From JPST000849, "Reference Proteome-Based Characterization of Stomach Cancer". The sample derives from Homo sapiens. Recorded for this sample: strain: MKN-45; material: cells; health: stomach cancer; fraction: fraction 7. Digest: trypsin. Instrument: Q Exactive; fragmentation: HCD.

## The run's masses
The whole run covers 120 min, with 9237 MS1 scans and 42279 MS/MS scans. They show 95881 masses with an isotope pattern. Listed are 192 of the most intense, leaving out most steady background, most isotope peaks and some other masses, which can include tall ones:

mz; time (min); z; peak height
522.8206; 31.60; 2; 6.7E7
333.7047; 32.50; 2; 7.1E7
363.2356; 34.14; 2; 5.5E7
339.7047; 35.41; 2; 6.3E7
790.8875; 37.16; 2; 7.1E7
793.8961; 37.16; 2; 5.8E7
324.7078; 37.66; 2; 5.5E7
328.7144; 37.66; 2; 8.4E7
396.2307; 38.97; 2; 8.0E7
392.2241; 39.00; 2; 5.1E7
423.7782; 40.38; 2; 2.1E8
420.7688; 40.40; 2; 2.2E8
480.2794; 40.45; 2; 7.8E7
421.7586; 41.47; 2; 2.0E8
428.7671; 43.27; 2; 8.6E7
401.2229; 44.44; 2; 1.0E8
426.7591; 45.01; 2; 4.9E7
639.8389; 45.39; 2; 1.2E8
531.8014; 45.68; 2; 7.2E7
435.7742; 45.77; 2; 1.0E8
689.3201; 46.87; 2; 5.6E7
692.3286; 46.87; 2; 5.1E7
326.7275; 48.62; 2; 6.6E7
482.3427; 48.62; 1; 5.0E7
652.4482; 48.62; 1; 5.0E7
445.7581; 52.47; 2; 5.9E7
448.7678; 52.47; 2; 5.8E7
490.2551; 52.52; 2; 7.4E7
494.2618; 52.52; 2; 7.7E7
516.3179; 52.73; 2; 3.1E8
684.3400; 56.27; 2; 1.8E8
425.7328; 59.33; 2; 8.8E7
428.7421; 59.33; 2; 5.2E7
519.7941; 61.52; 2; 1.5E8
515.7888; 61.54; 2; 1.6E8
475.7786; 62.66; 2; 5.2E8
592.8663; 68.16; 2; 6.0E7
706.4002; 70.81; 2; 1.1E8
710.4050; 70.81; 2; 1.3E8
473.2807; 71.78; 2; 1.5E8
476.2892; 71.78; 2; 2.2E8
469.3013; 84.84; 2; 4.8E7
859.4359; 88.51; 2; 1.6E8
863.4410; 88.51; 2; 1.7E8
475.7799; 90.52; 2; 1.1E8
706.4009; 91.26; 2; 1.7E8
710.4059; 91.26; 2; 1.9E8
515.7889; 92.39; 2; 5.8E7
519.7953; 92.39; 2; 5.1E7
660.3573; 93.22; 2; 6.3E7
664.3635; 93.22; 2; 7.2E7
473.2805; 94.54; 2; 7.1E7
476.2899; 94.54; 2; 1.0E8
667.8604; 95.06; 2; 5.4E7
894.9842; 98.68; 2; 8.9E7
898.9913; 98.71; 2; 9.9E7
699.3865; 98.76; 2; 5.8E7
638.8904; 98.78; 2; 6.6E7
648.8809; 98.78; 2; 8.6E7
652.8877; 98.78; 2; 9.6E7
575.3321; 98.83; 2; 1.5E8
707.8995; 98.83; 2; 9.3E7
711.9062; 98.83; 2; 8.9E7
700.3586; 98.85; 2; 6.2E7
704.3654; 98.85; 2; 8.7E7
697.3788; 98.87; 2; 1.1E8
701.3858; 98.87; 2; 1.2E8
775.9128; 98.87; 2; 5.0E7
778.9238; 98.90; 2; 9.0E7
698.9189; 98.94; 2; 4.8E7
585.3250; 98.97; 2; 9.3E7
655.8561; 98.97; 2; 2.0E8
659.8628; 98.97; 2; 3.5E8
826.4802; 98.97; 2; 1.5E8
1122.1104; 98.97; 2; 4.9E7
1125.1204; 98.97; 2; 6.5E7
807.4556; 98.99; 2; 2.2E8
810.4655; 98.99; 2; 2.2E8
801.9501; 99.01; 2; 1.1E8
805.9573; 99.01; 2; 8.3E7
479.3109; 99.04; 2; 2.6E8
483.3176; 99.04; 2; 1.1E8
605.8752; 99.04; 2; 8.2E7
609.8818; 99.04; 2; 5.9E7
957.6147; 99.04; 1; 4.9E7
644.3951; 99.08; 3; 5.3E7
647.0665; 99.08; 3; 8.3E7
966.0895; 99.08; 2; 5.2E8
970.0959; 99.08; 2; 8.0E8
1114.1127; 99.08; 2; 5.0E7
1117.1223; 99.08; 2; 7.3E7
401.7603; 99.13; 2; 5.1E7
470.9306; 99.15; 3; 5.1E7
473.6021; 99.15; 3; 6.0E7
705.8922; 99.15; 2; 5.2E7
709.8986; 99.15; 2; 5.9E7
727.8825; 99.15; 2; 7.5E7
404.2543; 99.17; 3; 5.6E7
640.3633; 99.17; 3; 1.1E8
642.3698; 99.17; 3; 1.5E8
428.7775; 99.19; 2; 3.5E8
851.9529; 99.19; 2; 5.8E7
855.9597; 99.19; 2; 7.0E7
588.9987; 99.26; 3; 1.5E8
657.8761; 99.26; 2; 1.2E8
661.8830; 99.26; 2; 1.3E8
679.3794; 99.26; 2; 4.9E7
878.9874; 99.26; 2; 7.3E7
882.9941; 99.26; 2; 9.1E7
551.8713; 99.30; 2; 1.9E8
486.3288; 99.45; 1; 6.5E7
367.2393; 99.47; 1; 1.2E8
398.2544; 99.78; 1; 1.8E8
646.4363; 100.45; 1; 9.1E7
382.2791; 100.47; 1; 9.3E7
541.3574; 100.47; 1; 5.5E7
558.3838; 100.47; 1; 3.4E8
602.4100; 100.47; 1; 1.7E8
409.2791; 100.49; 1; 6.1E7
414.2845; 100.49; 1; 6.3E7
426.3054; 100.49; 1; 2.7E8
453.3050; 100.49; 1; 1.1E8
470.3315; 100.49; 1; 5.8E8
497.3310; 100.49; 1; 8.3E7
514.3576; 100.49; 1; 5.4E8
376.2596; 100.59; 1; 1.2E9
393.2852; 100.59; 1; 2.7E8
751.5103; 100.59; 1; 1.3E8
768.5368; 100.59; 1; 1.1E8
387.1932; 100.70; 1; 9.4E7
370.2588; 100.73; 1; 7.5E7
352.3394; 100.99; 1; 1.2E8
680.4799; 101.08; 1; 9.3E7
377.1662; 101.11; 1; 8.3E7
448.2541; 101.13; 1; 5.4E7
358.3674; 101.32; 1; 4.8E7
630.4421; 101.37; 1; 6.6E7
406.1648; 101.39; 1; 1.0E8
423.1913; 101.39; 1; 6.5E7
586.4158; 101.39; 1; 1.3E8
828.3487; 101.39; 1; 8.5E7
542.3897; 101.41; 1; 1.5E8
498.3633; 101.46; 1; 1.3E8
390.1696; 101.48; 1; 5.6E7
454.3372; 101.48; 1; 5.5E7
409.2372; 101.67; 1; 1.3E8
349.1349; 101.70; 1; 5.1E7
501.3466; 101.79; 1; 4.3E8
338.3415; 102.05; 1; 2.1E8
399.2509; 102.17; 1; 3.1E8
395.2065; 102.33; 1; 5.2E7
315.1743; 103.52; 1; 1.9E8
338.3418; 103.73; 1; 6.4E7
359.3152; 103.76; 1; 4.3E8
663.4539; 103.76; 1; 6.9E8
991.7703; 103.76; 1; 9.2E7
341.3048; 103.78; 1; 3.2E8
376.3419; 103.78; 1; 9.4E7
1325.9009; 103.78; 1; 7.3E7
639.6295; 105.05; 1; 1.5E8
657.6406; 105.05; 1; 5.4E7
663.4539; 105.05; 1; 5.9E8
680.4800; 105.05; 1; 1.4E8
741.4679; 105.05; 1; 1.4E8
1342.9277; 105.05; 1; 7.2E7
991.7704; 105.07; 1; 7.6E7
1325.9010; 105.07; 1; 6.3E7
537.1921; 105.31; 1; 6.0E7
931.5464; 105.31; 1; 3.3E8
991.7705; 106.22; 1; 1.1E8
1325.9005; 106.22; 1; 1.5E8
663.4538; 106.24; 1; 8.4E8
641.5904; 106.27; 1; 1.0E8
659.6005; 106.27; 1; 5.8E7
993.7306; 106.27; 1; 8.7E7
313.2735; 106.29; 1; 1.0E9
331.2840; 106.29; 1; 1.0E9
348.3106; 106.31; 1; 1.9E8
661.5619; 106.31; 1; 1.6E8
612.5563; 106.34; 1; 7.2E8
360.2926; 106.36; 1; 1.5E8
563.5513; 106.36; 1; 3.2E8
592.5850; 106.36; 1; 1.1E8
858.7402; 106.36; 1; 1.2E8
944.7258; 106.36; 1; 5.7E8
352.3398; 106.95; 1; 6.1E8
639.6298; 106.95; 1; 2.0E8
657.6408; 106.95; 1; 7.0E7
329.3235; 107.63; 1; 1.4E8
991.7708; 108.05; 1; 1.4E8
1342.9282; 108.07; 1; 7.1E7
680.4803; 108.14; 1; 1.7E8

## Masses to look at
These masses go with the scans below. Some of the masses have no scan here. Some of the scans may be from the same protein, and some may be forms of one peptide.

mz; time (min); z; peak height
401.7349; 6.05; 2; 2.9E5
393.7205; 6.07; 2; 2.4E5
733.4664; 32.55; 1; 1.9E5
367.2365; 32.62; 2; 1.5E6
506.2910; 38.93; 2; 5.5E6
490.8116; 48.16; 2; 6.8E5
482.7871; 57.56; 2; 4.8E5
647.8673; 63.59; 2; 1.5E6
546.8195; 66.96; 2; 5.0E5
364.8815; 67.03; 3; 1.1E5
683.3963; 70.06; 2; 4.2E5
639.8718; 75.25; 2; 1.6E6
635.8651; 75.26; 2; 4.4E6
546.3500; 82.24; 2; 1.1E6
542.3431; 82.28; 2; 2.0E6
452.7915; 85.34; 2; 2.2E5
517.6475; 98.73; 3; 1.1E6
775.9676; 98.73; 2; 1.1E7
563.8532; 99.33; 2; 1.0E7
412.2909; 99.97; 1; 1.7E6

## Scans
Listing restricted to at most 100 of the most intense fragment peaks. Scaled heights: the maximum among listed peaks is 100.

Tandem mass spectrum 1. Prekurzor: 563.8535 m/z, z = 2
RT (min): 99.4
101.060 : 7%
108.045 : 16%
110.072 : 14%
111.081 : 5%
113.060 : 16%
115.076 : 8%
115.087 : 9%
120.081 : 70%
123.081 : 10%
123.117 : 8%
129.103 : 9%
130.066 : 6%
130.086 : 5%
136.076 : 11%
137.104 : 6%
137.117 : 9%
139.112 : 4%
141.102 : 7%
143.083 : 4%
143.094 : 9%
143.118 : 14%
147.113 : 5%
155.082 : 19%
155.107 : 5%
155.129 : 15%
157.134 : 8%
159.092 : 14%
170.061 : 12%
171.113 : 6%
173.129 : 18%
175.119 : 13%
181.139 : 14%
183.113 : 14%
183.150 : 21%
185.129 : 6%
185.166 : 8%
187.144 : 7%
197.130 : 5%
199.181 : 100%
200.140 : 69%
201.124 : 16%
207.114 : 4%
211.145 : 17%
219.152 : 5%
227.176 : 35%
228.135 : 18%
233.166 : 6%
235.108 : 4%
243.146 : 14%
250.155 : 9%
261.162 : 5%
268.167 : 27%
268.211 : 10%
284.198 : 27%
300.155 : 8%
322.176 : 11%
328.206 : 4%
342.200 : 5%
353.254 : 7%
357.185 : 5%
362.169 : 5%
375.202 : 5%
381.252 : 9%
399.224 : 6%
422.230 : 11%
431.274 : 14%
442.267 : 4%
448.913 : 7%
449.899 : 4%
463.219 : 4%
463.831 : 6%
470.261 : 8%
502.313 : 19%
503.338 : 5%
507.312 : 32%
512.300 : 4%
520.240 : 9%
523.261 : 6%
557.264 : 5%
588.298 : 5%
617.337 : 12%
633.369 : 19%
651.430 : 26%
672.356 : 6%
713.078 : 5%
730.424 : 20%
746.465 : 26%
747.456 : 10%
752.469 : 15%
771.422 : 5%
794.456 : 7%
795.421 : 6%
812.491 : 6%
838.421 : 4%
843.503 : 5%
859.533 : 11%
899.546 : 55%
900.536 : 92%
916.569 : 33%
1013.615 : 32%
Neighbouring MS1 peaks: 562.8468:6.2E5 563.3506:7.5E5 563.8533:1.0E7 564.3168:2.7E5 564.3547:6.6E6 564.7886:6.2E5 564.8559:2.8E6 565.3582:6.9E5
Assignment: ILGLLDAYLK[+8.0142]
Reliability: 99%
From: Elongation factor 1-gamma (EEF1G, P26641)
Ion assignments:
  199.18 a2
  900.54 y8
  227.18 b2
  507.31 y9^2+
  1013.62 y9
  284.20 b3
  730.42 y6
  502.31 y4
  155.13 y1
  431.27 y3
  617.34 y5
  136.08 imm. Y
  268.21 y2
  137.12 y1-H2O
  300.16 internal LDA
  399.22 internal GLLD
  843.50 y7
  463.22 internal LDAY

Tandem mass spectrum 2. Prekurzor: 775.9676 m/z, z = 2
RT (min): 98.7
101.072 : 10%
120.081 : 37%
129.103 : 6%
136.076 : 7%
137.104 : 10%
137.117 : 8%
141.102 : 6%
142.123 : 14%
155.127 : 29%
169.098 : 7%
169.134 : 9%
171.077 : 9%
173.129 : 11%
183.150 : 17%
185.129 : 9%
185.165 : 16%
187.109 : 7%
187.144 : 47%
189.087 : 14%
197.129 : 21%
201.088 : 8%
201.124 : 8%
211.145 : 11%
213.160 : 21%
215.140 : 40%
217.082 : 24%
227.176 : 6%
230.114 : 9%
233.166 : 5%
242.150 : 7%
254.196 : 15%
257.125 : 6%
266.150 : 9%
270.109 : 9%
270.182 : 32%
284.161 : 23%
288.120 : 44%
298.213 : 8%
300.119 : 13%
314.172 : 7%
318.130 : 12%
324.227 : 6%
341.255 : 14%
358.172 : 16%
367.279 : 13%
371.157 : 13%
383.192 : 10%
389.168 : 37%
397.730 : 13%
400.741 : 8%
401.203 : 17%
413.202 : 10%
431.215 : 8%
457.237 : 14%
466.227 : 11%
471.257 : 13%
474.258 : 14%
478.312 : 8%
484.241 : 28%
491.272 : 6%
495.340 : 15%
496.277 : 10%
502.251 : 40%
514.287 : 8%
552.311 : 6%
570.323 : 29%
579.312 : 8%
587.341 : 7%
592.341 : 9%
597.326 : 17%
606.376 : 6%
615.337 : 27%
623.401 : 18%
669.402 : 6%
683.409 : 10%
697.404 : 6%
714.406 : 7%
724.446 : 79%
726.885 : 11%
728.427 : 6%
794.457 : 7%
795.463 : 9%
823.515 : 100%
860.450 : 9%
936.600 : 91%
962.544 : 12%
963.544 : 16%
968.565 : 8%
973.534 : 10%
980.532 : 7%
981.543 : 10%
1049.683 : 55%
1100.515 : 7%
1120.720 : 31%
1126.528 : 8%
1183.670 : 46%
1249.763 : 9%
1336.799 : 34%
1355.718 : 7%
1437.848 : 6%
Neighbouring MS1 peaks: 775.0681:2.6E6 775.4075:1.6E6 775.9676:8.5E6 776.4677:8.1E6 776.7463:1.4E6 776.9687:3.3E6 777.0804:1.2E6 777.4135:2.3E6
Assignment: ITSEALLVTQQLVK[+8.0142]
Reliability: 99%
From: Cullin-associated NEDD8-dissociated protein 1 (CAND1, Q86VP6)
Ion assignments:
  823.52 y7
  936.60 y8
  724.45 y6
  1049.68 y9
  187.14 a2
  288.12 internal SEA
  215.14 b2
  502.25 b5
  389.17 internal TSEA
  1336.80 y12
  1120.72 y10
  155.13 y1
  484.24 b5-H2O
  615.34 b6
  217.08 internal SE
  284.16 b3-H2O
  213.16 internal LV
  197.13 b2-H2O
  623.40 y5
  401.20 internal SEAL
  597.33 b6-H2O
  185.17 internal LV-CO
  358.17 internal TQQ
  495.34 y4
  254.20 y2
  474.26 a5
  189.09 internal TS
  471.26 internal TQQL
  367.28 y3
  300.12 internal TSE-H2O
  318.13 internal TSE
  173.13 internal VT-CO
  413.20 b4-H2O
  101.07 imm. Q
  270.11 internal SEA-H2O
  1249.76 y11
  185.13 internal AL
  171.08 internal TS-H2O
  230.11 internal TQ
  298.21 internal ALL
  431.22 b4
  478.31 y4-NH3
  201.12 internal VT
  137.12 y1-H2O
  201.09 internal EA
  314.17 internal EAL
  587.34 a6
  242.15 internal QL
  1437.85 y13
  728.43 b7
  257.13 internal QQ
  606.38 y5-NH3
  227.18 internal LL

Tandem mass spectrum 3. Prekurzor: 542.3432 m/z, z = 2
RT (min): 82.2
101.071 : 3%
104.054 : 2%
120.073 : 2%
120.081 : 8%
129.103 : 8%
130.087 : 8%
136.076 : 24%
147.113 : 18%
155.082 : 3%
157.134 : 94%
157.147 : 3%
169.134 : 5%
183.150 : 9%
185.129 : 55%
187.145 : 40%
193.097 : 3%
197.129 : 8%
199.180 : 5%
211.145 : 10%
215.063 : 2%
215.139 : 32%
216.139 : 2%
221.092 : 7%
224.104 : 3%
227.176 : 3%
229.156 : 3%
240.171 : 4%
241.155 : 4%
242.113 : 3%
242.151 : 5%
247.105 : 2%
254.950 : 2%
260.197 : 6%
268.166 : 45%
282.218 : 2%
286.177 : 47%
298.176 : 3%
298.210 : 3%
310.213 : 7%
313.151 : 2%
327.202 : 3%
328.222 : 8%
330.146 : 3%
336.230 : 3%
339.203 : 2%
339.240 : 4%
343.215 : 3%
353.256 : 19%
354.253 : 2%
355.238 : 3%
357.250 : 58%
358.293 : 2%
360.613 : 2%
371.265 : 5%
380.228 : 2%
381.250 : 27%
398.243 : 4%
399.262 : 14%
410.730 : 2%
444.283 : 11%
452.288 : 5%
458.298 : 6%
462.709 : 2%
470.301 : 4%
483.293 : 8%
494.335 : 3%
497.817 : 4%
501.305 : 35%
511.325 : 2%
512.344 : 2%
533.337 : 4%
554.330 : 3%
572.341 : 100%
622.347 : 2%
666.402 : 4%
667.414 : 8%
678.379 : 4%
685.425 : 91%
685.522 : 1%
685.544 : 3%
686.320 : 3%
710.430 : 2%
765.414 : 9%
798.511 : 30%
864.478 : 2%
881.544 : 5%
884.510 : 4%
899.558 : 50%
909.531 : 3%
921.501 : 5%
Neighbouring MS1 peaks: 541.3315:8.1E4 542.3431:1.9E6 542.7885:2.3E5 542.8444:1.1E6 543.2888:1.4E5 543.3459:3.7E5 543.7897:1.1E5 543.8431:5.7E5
Assignment: ALTLIAGSPLK
Reliability: 99%
From: Cullin-associated NEDD8-dissociated protein 1 (CAND1, Q86VP6)
Ion assignments:
  572.34 y6
  157.13 a2
  685.43 y7
  357.25 y3
  185.13 b2
  899.56 y9
  286.18 b3
  268.17 b3-H2O
  187.15 internal LT-CO
  501.31 y5
  215.14 internal LT
  798.51 y8
  381.25 b4-H2O
  147.11 y1
  399.26 b4
  444.28 y4
  211.15 internal PL
  183.15 internal PL-CO
  667.41 y7-H2O
  483.29 y5-H2O
  129.10 y1-H2O
  197.13 internal LT-H2O
  328.22 internal LTL
  130.09 y1-NH3
  310.21 internal LTL-H2O
  260.20 y2
  881.54 y9-H2O
  199.18 internal LI-CO
  242.15 y5-H2O^2+
  371.27 a4
  339.24 y3-H2O
  497.82 y10-H2O^2+
  533.34 prec-H2O^2+
  554.33 y6-H2O
  343.22 y7^2+
  298.18 internal SPL
  242.11 internal GSP
  224.10 internal GSP-H2O
  227.18 internal LI
  494.34 b5-H2O
  512.34 b5
  313.15 internal AGSP
Probable co-eluting peptide: YGVSGYPTLK [z=2] - b2 221.09, y4 458.30, y6 678.38, y7 765.41, y9 921.50

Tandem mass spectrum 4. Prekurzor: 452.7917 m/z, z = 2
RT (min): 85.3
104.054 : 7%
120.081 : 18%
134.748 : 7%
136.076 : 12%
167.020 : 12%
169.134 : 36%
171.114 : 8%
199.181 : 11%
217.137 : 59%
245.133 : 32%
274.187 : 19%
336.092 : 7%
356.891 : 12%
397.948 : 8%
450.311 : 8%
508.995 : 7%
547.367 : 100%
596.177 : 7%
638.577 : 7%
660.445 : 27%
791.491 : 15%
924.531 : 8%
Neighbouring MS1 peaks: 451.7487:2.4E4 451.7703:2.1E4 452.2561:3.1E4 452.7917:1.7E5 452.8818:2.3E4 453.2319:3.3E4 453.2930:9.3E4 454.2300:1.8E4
Assignment: IMLPGVLR[+6.0201]
Reliability: 99%
From: H/ACA ribonucleoprotein complex subunit DKC1 (DKC1, O60832)
Ion assignments:
  547.37 y5
  217.14 a2
  245.13 b2
  660.45 y6
  274.19 y5^2+
  791.49 y7
  450.31 y4
  104.05 imm. M

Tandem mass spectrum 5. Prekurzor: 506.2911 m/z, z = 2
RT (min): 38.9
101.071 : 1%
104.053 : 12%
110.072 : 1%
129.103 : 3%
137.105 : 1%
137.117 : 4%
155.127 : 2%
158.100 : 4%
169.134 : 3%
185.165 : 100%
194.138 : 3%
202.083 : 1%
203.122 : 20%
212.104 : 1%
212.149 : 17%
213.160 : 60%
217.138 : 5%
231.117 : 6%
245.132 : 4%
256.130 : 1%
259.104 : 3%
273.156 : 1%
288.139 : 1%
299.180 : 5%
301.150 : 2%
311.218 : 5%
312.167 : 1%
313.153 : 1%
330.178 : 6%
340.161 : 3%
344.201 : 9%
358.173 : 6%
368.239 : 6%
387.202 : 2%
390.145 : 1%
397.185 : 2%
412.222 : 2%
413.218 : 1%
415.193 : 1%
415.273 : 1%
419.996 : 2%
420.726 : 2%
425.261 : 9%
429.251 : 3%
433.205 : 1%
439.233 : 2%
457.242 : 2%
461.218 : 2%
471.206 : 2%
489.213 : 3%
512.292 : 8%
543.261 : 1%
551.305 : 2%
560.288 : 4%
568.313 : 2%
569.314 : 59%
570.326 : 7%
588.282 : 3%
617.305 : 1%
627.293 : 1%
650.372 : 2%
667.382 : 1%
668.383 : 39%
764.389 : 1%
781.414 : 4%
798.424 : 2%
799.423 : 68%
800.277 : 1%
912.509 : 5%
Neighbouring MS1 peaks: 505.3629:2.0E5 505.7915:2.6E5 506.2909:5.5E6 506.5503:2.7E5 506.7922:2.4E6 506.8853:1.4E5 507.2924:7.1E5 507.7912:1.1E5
Assignment: VIMVGSGGVGK[+8.0142]
Reliability: 99%
From: Ras-related protein Ral-B (RALB, P11234) (or a close relative)
Ion assignments:
  185.17 a2
  799.42 y9
  213.16 b2
  569.31 y7
  668.38 y8
  203.12 internal MV-CO
  212.15 y2
  104.05 imm. M
  344.20 b3
  425.26 y5
  512.29 y6
  231.12 internal MV
  368.24 y4
  217.14 internal IM-CO
  912.51 y10
  311.22 y3
  781.41 y9-H2O
  137.12 y1-H2O
  245.13 internal IM
  259.10 internal GSGG
  194.14 y2-H2O
  551.31 y7-H2O
  650.37 y8-H2O
  155.13 y1
  301.15 internal VGSG
  202.08 internal GSG
  288.14 internal MVG

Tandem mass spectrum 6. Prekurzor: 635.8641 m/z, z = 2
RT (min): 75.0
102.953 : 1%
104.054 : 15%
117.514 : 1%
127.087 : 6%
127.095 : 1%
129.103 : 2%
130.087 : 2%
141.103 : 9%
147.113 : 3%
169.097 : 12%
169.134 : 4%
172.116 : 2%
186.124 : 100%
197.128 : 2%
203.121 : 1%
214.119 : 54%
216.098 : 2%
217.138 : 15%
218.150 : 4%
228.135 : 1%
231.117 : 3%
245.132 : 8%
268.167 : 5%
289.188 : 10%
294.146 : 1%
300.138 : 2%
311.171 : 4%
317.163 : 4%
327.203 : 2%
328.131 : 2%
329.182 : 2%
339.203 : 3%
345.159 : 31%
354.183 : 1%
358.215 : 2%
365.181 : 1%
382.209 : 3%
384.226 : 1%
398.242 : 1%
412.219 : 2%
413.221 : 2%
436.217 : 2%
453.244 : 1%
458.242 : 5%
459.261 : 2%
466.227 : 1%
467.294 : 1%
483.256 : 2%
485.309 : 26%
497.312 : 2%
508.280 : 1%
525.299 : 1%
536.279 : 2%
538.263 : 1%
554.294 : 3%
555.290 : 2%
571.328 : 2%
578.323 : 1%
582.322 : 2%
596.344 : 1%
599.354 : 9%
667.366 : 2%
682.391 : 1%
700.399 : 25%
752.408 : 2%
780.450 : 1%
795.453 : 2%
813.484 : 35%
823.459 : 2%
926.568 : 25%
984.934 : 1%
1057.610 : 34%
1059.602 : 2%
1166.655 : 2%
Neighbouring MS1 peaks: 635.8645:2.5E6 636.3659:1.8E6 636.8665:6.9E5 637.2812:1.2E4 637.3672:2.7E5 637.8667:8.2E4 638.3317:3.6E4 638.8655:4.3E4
Assignment: NVMILTNPVAAK
Reliability: 99%
From: Testin (TES, Q9UGI8)
Ion assignments:
  186.12 a2
  214.12 b2
  813.48 y8
  1057.61 y10
  345.16 b3
  485.31 y5
  700.40 y7
  926.57 y9
  104.05 imm. M
  217.14 internal MI-CO
  289.19 y3
  599.35 y6
  245.13 internal MI
  458.24 b4
  268.17 internal PVA
  317.16 a3
  218.15 y2
  169.13 internal PV-CO
  311.17 internal NPV
  339.20 internal PVAA
  382.21 internal NPVA
  231.12 internal VM
  147.11 y1
  216.10 internal TN
  328.13 b3-NH3
  329.18 internal LTN
  197.13 internal PV
  129.10 y1-H2O
  459.26 internal MILT
  130.09 y1-NH3
  412.22 internal TNPV
  571.33 b5
  358.22 internal MIL
  582.32 y6-NH3
  203.12 internal VM-CO
  682.39 y7-H2O
  398.24 y8-H2O^2+

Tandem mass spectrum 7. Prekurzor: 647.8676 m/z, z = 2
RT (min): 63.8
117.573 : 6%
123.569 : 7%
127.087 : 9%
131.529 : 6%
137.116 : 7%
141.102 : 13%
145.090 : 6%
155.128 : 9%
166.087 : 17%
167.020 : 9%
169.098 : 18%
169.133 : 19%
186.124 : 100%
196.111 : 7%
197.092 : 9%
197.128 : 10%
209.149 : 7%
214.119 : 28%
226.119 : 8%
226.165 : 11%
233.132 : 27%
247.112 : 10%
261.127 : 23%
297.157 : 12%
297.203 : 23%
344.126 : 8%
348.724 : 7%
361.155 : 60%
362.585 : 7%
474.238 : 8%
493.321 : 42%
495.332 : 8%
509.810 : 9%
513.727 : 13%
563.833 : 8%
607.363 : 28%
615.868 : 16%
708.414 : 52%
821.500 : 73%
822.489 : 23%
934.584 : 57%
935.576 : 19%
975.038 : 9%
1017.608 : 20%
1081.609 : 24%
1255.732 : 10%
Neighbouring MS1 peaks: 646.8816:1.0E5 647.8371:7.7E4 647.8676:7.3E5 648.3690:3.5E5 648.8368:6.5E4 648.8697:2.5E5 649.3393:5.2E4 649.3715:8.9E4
Assignment: NVM[+15.9949]ILTNPVAAK[+8.0142]
Reliability: 99%
From: Testin (TES, Q9UGI8)
Ion assignments:
  186.12 a2
  821.50 y8
  361.16 b3
  934.58 y9
  708.41 y7
  493.32 y5
  607.36 y6
  214.12 b2
  233.13 internal M[+15.9949]I-CO
  1081.61 y10
  261.13 internal M[+15.9949]I
  297.20 y3
  169.13 internal PV-CO
  615.87 prec-CH4SO^2+
  297.16 b3-CH4SO
  226.17 y2
  197.13 internal PV
  247.11 internal VM[+15.9949]
  155.13 y1
  197.09 b2-NH3
  474.24 b4
  344.13 b3-NH3
  137.12 y1-H2O
  196.11 b2-H2O

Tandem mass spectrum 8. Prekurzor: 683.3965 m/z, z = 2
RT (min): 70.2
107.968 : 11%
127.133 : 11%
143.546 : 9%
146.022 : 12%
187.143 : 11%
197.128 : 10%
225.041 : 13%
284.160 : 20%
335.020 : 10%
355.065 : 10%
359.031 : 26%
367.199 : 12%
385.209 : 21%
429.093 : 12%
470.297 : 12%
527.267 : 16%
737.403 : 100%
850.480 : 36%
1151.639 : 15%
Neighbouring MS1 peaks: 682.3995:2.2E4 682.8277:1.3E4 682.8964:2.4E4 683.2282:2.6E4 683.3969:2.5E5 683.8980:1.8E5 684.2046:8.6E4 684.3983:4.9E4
Assignment: ITTSLLPINNGSK[+8.0142]
Reliability: 90%
From: Sorting nexin-1 (SNX1, Q13596)
Ion assignments:
  737.40 y7
  850.48 y8
  385.21 b4-H2O
  527.27 y5
  1151.64 y11
  187.14 a2
  197.13 b2-H2O

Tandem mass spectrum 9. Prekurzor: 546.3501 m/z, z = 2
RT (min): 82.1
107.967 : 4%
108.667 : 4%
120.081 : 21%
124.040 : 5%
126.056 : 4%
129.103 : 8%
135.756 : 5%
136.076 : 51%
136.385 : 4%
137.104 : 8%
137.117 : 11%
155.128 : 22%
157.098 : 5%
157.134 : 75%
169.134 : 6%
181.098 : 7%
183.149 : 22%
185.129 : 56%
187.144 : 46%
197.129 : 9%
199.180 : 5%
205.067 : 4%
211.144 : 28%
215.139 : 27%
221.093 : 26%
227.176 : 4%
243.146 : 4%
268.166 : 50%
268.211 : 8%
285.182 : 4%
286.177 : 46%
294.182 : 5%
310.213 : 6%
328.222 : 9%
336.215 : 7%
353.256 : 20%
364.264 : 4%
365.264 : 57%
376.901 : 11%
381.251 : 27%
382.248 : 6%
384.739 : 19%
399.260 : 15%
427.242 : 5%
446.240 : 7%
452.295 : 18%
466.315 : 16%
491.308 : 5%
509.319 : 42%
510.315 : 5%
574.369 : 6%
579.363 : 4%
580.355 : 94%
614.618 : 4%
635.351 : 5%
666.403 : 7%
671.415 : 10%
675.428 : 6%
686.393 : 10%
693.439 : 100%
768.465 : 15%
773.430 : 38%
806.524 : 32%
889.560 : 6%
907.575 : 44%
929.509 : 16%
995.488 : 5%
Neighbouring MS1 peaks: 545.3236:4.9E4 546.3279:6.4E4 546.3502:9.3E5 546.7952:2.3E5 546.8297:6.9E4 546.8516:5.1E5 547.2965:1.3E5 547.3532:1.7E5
Compared with scan 3, the neutral mass is about 8.01 Da heavier. The peaks in common include that scan's b2, b3 and b4. Shifted by that mass: that scan's y1 to 155.13, y2 to 268.21, y3 to 365.26, y4 to 452.30, y5 to 509.32.
Assignment: ALTLIAGSPLK[+8.0142]
Reliability: 99%
From: Cullin-associated NEDD8-dissociated protein 1 (CAND1, Q86VP6)
Ion assignments:
  693.44 y7
  580.36 y6
  157.13 a2
  365.26 y3
  185.13 b2
  268.17 b3-H2O
  286.18 b3
  187.14 internal LT-CO
  907.58 y9
  509.32 y5
  806.52 y8
  211.14 internal PL
  215.14 internal LT
  381.25 b4-H2O
  183.15 internal PL-CO
  155.13 y1
  452.30 y4
  399.26 b4
  137.12 y1-H2O
  328.22 internal LTL
  197.13 internal LT-H2O
  268.21 y2
  310.21 internal LTL-H2O
  889.56 y9-H2O
  675.43 y7-H2O
  491.31 y5-H2O
  199.18 internal LI-CO
  227.18 internal LI

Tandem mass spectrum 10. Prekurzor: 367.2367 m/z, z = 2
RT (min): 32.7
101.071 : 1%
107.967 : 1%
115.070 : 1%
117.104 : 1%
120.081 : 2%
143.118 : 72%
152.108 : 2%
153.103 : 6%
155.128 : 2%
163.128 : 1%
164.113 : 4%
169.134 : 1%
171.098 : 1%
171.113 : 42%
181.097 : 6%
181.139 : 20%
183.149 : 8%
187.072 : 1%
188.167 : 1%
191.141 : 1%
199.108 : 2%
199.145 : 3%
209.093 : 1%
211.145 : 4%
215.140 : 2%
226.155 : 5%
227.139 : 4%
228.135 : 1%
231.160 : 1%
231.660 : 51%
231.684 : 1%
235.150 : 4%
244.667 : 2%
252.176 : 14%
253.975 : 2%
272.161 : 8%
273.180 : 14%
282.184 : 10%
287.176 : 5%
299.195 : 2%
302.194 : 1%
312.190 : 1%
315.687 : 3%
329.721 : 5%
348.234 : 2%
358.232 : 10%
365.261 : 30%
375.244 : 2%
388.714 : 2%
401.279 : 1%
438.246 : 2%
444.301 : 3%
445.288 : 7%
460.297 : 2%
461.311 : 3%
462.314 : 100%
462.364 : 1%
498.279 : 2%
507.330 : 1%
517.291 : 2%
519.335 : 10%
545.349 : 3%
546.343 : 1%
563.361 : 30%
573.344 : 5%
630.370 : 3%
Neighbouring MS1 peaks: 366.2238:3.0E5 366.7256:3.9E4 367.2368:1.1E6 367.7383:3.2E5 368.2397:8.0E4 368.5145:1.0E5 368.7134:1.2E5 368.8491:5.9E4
Assignment: GLTPLAR[+6.0201]
Reliability: 99%
From: Acetyl-CoA acetyltransferase, cytosolic (ACAT2, Q9BWD1)
Ion assignments:
  462.31 y4
  143.12 a2
  231.66 y4^2+
  171.11 b2
  563.36 y5
  365.26 y3
  181.14 y1
  273.18 y5-H2O^2+
  252.18 y2
  282.18 y5^2+
  358.23 prec-H2O^2+
  183.15 internal PL-CO
  272.16 b3
  445.29 y4-NH3
  181.10 internal TP-H2O
  153.10 b2-H2O
  329.72 y6-H2O^2+
  164.11 y1-NH3
  211.15 internal PL
  235.15 y2-NH3
  545.35 y5-H2O
  444.30 y4-H2O
  348.23 y3-NH3
  199.11 internal TP
  215.14 internal LT
  163.13 y1-H2O
  312.19 internal LTP

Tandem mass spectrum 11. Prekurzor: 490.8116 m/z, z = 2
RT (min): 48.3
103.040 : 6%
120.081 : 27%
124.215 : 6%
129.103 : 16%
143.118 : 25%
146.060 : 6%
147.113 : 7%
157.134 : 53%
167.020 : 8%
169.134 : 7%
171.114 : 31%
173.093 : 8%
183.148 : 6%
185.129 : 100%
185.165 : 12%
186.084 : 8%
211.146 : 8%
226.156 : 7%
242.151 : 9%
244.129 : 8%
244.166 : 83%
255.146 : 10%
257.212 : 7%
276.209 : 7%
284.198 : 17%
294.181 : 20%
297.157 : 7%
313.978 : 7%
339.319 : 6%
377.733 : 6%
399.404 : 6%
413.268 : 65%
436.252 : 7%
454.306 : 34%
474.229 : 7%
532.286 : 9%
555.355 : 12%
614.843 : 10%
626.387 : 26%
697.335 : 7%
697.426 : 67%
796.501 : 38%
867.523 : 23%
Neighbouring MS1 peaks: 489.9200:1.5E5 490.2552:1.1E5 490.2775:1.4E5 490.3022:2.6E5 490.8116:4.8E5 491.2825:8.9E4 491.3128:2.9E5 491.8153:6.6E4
Assignment: IAVAATPIPK
Reliability: 99%
From: Dipeptidyl peptidase 1 (CTSC, P53634)
Ion assignments:
  185.13 b2
  244.17 y2
  697.43 y7
  157.13 a2
  796.50 y8
  454.31 y4
  171.11 internal AV
  626.39 y6
  143.12 internal AV-CO
  867.52 y9
  284.20 b3
  129.10 y1-H2O
  555.36 y5
  242.15 internal AVA
  211.15 internal PI
  244.13 internal AAT
  173.09 internal AT
  226.16 y2-H2O
  147.11 y1
  183.15 internal PI-CO

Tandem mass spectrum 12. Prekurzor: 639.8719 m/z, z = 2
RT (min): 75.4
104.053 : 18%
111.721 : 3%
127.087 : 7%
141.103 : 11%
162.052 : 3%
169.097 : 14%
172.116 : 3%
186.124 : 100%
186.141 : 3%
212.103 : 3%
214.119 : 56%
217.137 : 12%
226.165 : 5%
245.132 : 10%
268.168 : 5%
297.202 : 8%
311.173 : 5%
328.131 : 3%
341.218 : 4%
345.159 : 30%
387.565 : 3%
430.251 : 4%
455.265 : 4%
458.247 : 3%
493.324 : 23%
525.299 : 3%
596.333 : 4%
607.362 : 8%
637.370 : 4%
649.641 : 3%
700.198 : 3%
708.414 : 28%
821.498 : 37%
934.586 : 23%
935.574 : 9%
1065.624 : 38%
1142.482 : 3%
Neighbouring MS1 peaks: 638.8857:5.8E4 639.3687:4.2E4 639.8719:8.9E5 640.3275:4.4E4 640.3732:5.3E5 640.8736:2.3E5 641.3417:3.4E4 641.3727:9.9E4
Against scan 6, this peptide measures about 8.02 Da heavier. Shared peaks include that scan's b2, b3 and b4. Shifted by that mass: scan 6's y2 to 226.17, y3 to 297.20, y5 to 493.32, y6 to 607.36, y7 to 708.41.
Assignment: NVMILTNPVAAK[+8.0142]
Reliability: 99%
From: Testin (TES, Q9UGI8)
Ion assignments:
  186.12 a2
  214.12 b2
  1065.62 y10
  821.50 y8
  345.16 b3
  708.41 y7
  934.59 y9
  493.32 y5
  104.05 imm. M
  217.14 internal MI-CO
  245.13 internal MI
  607.36 y6
  297.20 y3
  226.17 y2
  311.17 internal NPV
  268.17 internal PVA
  430.25 a4
  458.25 b4
  328.13 b3-NH3
  212.10 internal NP

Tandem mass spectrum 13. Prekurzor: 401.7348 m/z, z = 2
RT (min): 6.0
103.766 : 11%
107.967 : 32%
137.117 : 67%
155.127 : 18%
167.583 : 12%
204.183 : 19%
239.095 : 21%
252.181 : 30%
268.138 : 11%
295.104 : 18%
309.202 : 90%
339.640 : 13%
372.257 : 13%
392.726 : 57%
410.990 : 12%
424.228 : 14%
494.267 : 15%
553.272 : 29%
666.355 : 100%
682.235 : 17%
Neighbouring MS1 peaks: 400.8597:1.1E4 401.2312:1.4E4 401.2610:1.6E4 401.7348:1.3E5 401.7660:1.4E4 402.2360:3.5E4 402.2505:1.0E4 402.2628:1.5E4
Assignment: K[+8.0142]LEDGPK[+8.0142]
Reliability: 99%
From: Elongation factor 1-alpha 1 (EEF1A1, P68104) (or a close relative)
Ion assignments:
  666.36 y6
  309.20 y3
  137.12 y1-H2O
  252.18 y2
  553.27 y5
  155.13 y1
  494.27 b4
  424.23 y4

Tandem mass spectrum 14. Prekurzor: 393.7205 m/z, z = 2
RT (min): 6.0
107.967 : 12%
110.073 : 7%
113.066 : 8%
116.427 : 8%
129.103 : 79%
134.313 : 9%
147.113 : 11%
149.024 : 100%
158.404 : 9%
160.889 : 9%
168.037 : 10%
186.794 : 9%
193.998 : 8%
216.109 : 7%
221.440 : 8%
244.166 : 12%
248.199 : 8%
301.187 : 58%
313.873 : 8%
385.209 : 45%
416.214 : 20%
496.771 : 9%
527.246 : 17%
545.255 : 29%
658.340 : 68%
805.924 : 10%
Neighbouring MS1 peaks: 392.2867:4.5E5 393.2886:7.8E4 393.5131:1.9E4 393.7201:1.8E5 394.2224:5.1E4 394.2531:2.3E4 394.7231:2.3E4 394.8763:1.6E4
Assignment: KLEDGPK
Reliability: 99%
From: Elongation factor 1-alpha 1 (EEF1A1, P68104) (or a close relative)
Ion assignments:
  129.10 y1-H2O
  658.34 y6
  301.19 y3
  385.21 prec-NH3^2+
  545.26 y5
  416.21 y4
  527.25 y5-H2O
  244.17 y2
  147.11 y1

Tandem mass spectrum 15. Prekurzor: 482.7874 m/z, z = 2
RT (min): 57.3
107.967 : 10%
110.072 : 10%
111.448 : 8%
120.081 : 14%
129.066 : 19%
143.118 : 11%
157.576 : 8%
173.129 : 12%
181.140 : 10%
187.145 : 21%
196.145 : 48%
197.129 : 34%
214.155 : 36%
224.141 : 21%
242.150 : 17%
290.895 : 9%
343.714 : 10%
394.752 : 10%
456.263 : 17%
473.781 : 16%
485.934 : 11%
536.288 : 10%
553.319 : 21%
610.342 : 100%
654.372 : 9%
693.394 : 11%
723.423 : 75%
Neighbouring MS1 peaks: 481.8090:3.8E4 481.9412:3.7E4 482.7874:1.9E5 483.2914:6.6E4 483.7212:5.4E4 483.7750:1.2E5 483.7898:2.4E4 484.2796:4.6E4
Assignment: QIIGPFQR[+6.0201]
Reliability: 99%
From: Structural maintenance of chromosomes protein 1A (SMC1A, Q14683)
Ion assignments:
  610.34 y5
  723.42 y6
  214.16 a2
  224.14 b2-H2O
  553.32 y4
  456.26 y3
  242.15 b2
  473.78 prec-H2O^2+
  120.08 imm. F
  181.14 y1
  536.29 y4-NH3

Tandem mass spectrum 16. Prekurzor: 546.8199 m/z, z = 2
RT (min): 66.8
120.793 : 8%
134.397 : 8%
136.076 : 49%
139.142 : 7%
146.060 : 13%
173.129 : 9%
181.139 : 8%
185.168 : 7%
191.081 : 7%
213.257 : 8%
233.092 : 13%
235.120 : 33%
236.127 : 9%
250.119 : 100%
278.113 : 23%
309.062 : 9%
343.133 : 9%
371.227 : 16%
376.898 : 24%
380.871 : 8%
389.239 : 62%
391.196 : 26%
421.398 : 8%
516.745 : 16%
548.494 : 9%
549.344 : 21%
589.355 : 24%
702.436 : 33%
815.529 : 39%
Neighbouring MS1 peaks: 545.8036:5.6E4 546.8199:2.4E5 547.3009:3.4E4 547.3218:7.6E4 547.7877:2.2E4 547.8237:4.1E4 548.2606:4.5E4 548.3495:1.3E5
Assignment: NYLLSLPHK[+8.0142]
Reliability: 98%
From: Mitogen-activated protein kinase 1 (MAPK1, P28482)
Ion assignments:
  250.12 a2
  389.24 y3
  136.08 imm. Y
  815.53 y7
  702.44 y6
  235.12 internal PH
  391.20 b3
  589.36 y5
  278.11 b2
  371.23 y3-H2O

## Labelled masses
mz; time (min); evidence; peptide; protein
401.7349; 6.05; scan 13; K[+8.0142]LEDGPK[+8.0142]; EEF1A1 (or a close relative)
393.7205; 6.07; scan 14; KLEDGPK; EEF1A1 (or a close relative)
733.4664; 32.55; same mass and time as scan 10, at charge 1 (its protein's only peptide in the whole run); GLTPLAR[+6.0201]; ACAT2 (rests on one peptide)
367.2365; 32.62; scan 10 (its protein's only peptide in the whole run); GLTPLAR[+6.0201]; ACAT2 (rests on one peptide)
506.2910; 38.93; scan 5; VIMVGSGGVGK[+8.0142]; RALB (or a close relative)
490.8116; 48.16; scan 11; IAVAATPIPK; CTSC
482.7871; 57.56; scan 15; QIIGPFQR[+6.0201]; SMC1A
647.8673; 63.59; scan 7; NVM[+15.9949]ILTNPVAAK[+8.0142]; TES
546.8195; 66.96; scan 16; NYLLSLPHK[+8.0142]; MAPK1
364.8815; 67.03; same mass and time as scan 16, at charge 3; NYLLSLPHK[+8.0142]; MAPK1
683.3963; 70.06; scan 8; ITTSLLPINNGSK[+8.0142]; SNX1
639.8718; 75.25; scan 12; NVMILTNPVAAK[+8.0142]; TES
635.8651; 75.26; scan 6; NVMILTNPVAAK; TES
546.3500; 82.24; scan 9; ALTLIAGSPLK[+8.0142]; CAND1
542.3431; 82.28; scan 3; ALTLIAGSPLK; CAND1
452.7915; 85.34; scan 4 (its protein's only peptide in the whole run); IMLPGVLR[+6.0201]; DKC1 (rests on one peptide)
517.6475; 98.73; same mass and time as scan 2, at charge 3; ITSEALLVTQQLVK[+8.0142]; CAND1
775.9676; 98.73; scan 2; ITSEALLVTQQLVK[+8.0142]; CAND1
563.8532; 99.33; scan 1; ILGLLDAYLK[+8.0142]; EEF1G
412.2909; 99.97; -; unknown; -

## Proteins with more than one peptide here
- Scans 2, 3 and 9: 2 peptides of Cullin-associated NEDD8-dissociated protein 1 (CAND1, Q86VP6). These scans cover residues 535-548 and 631-641 of its 1230 residues.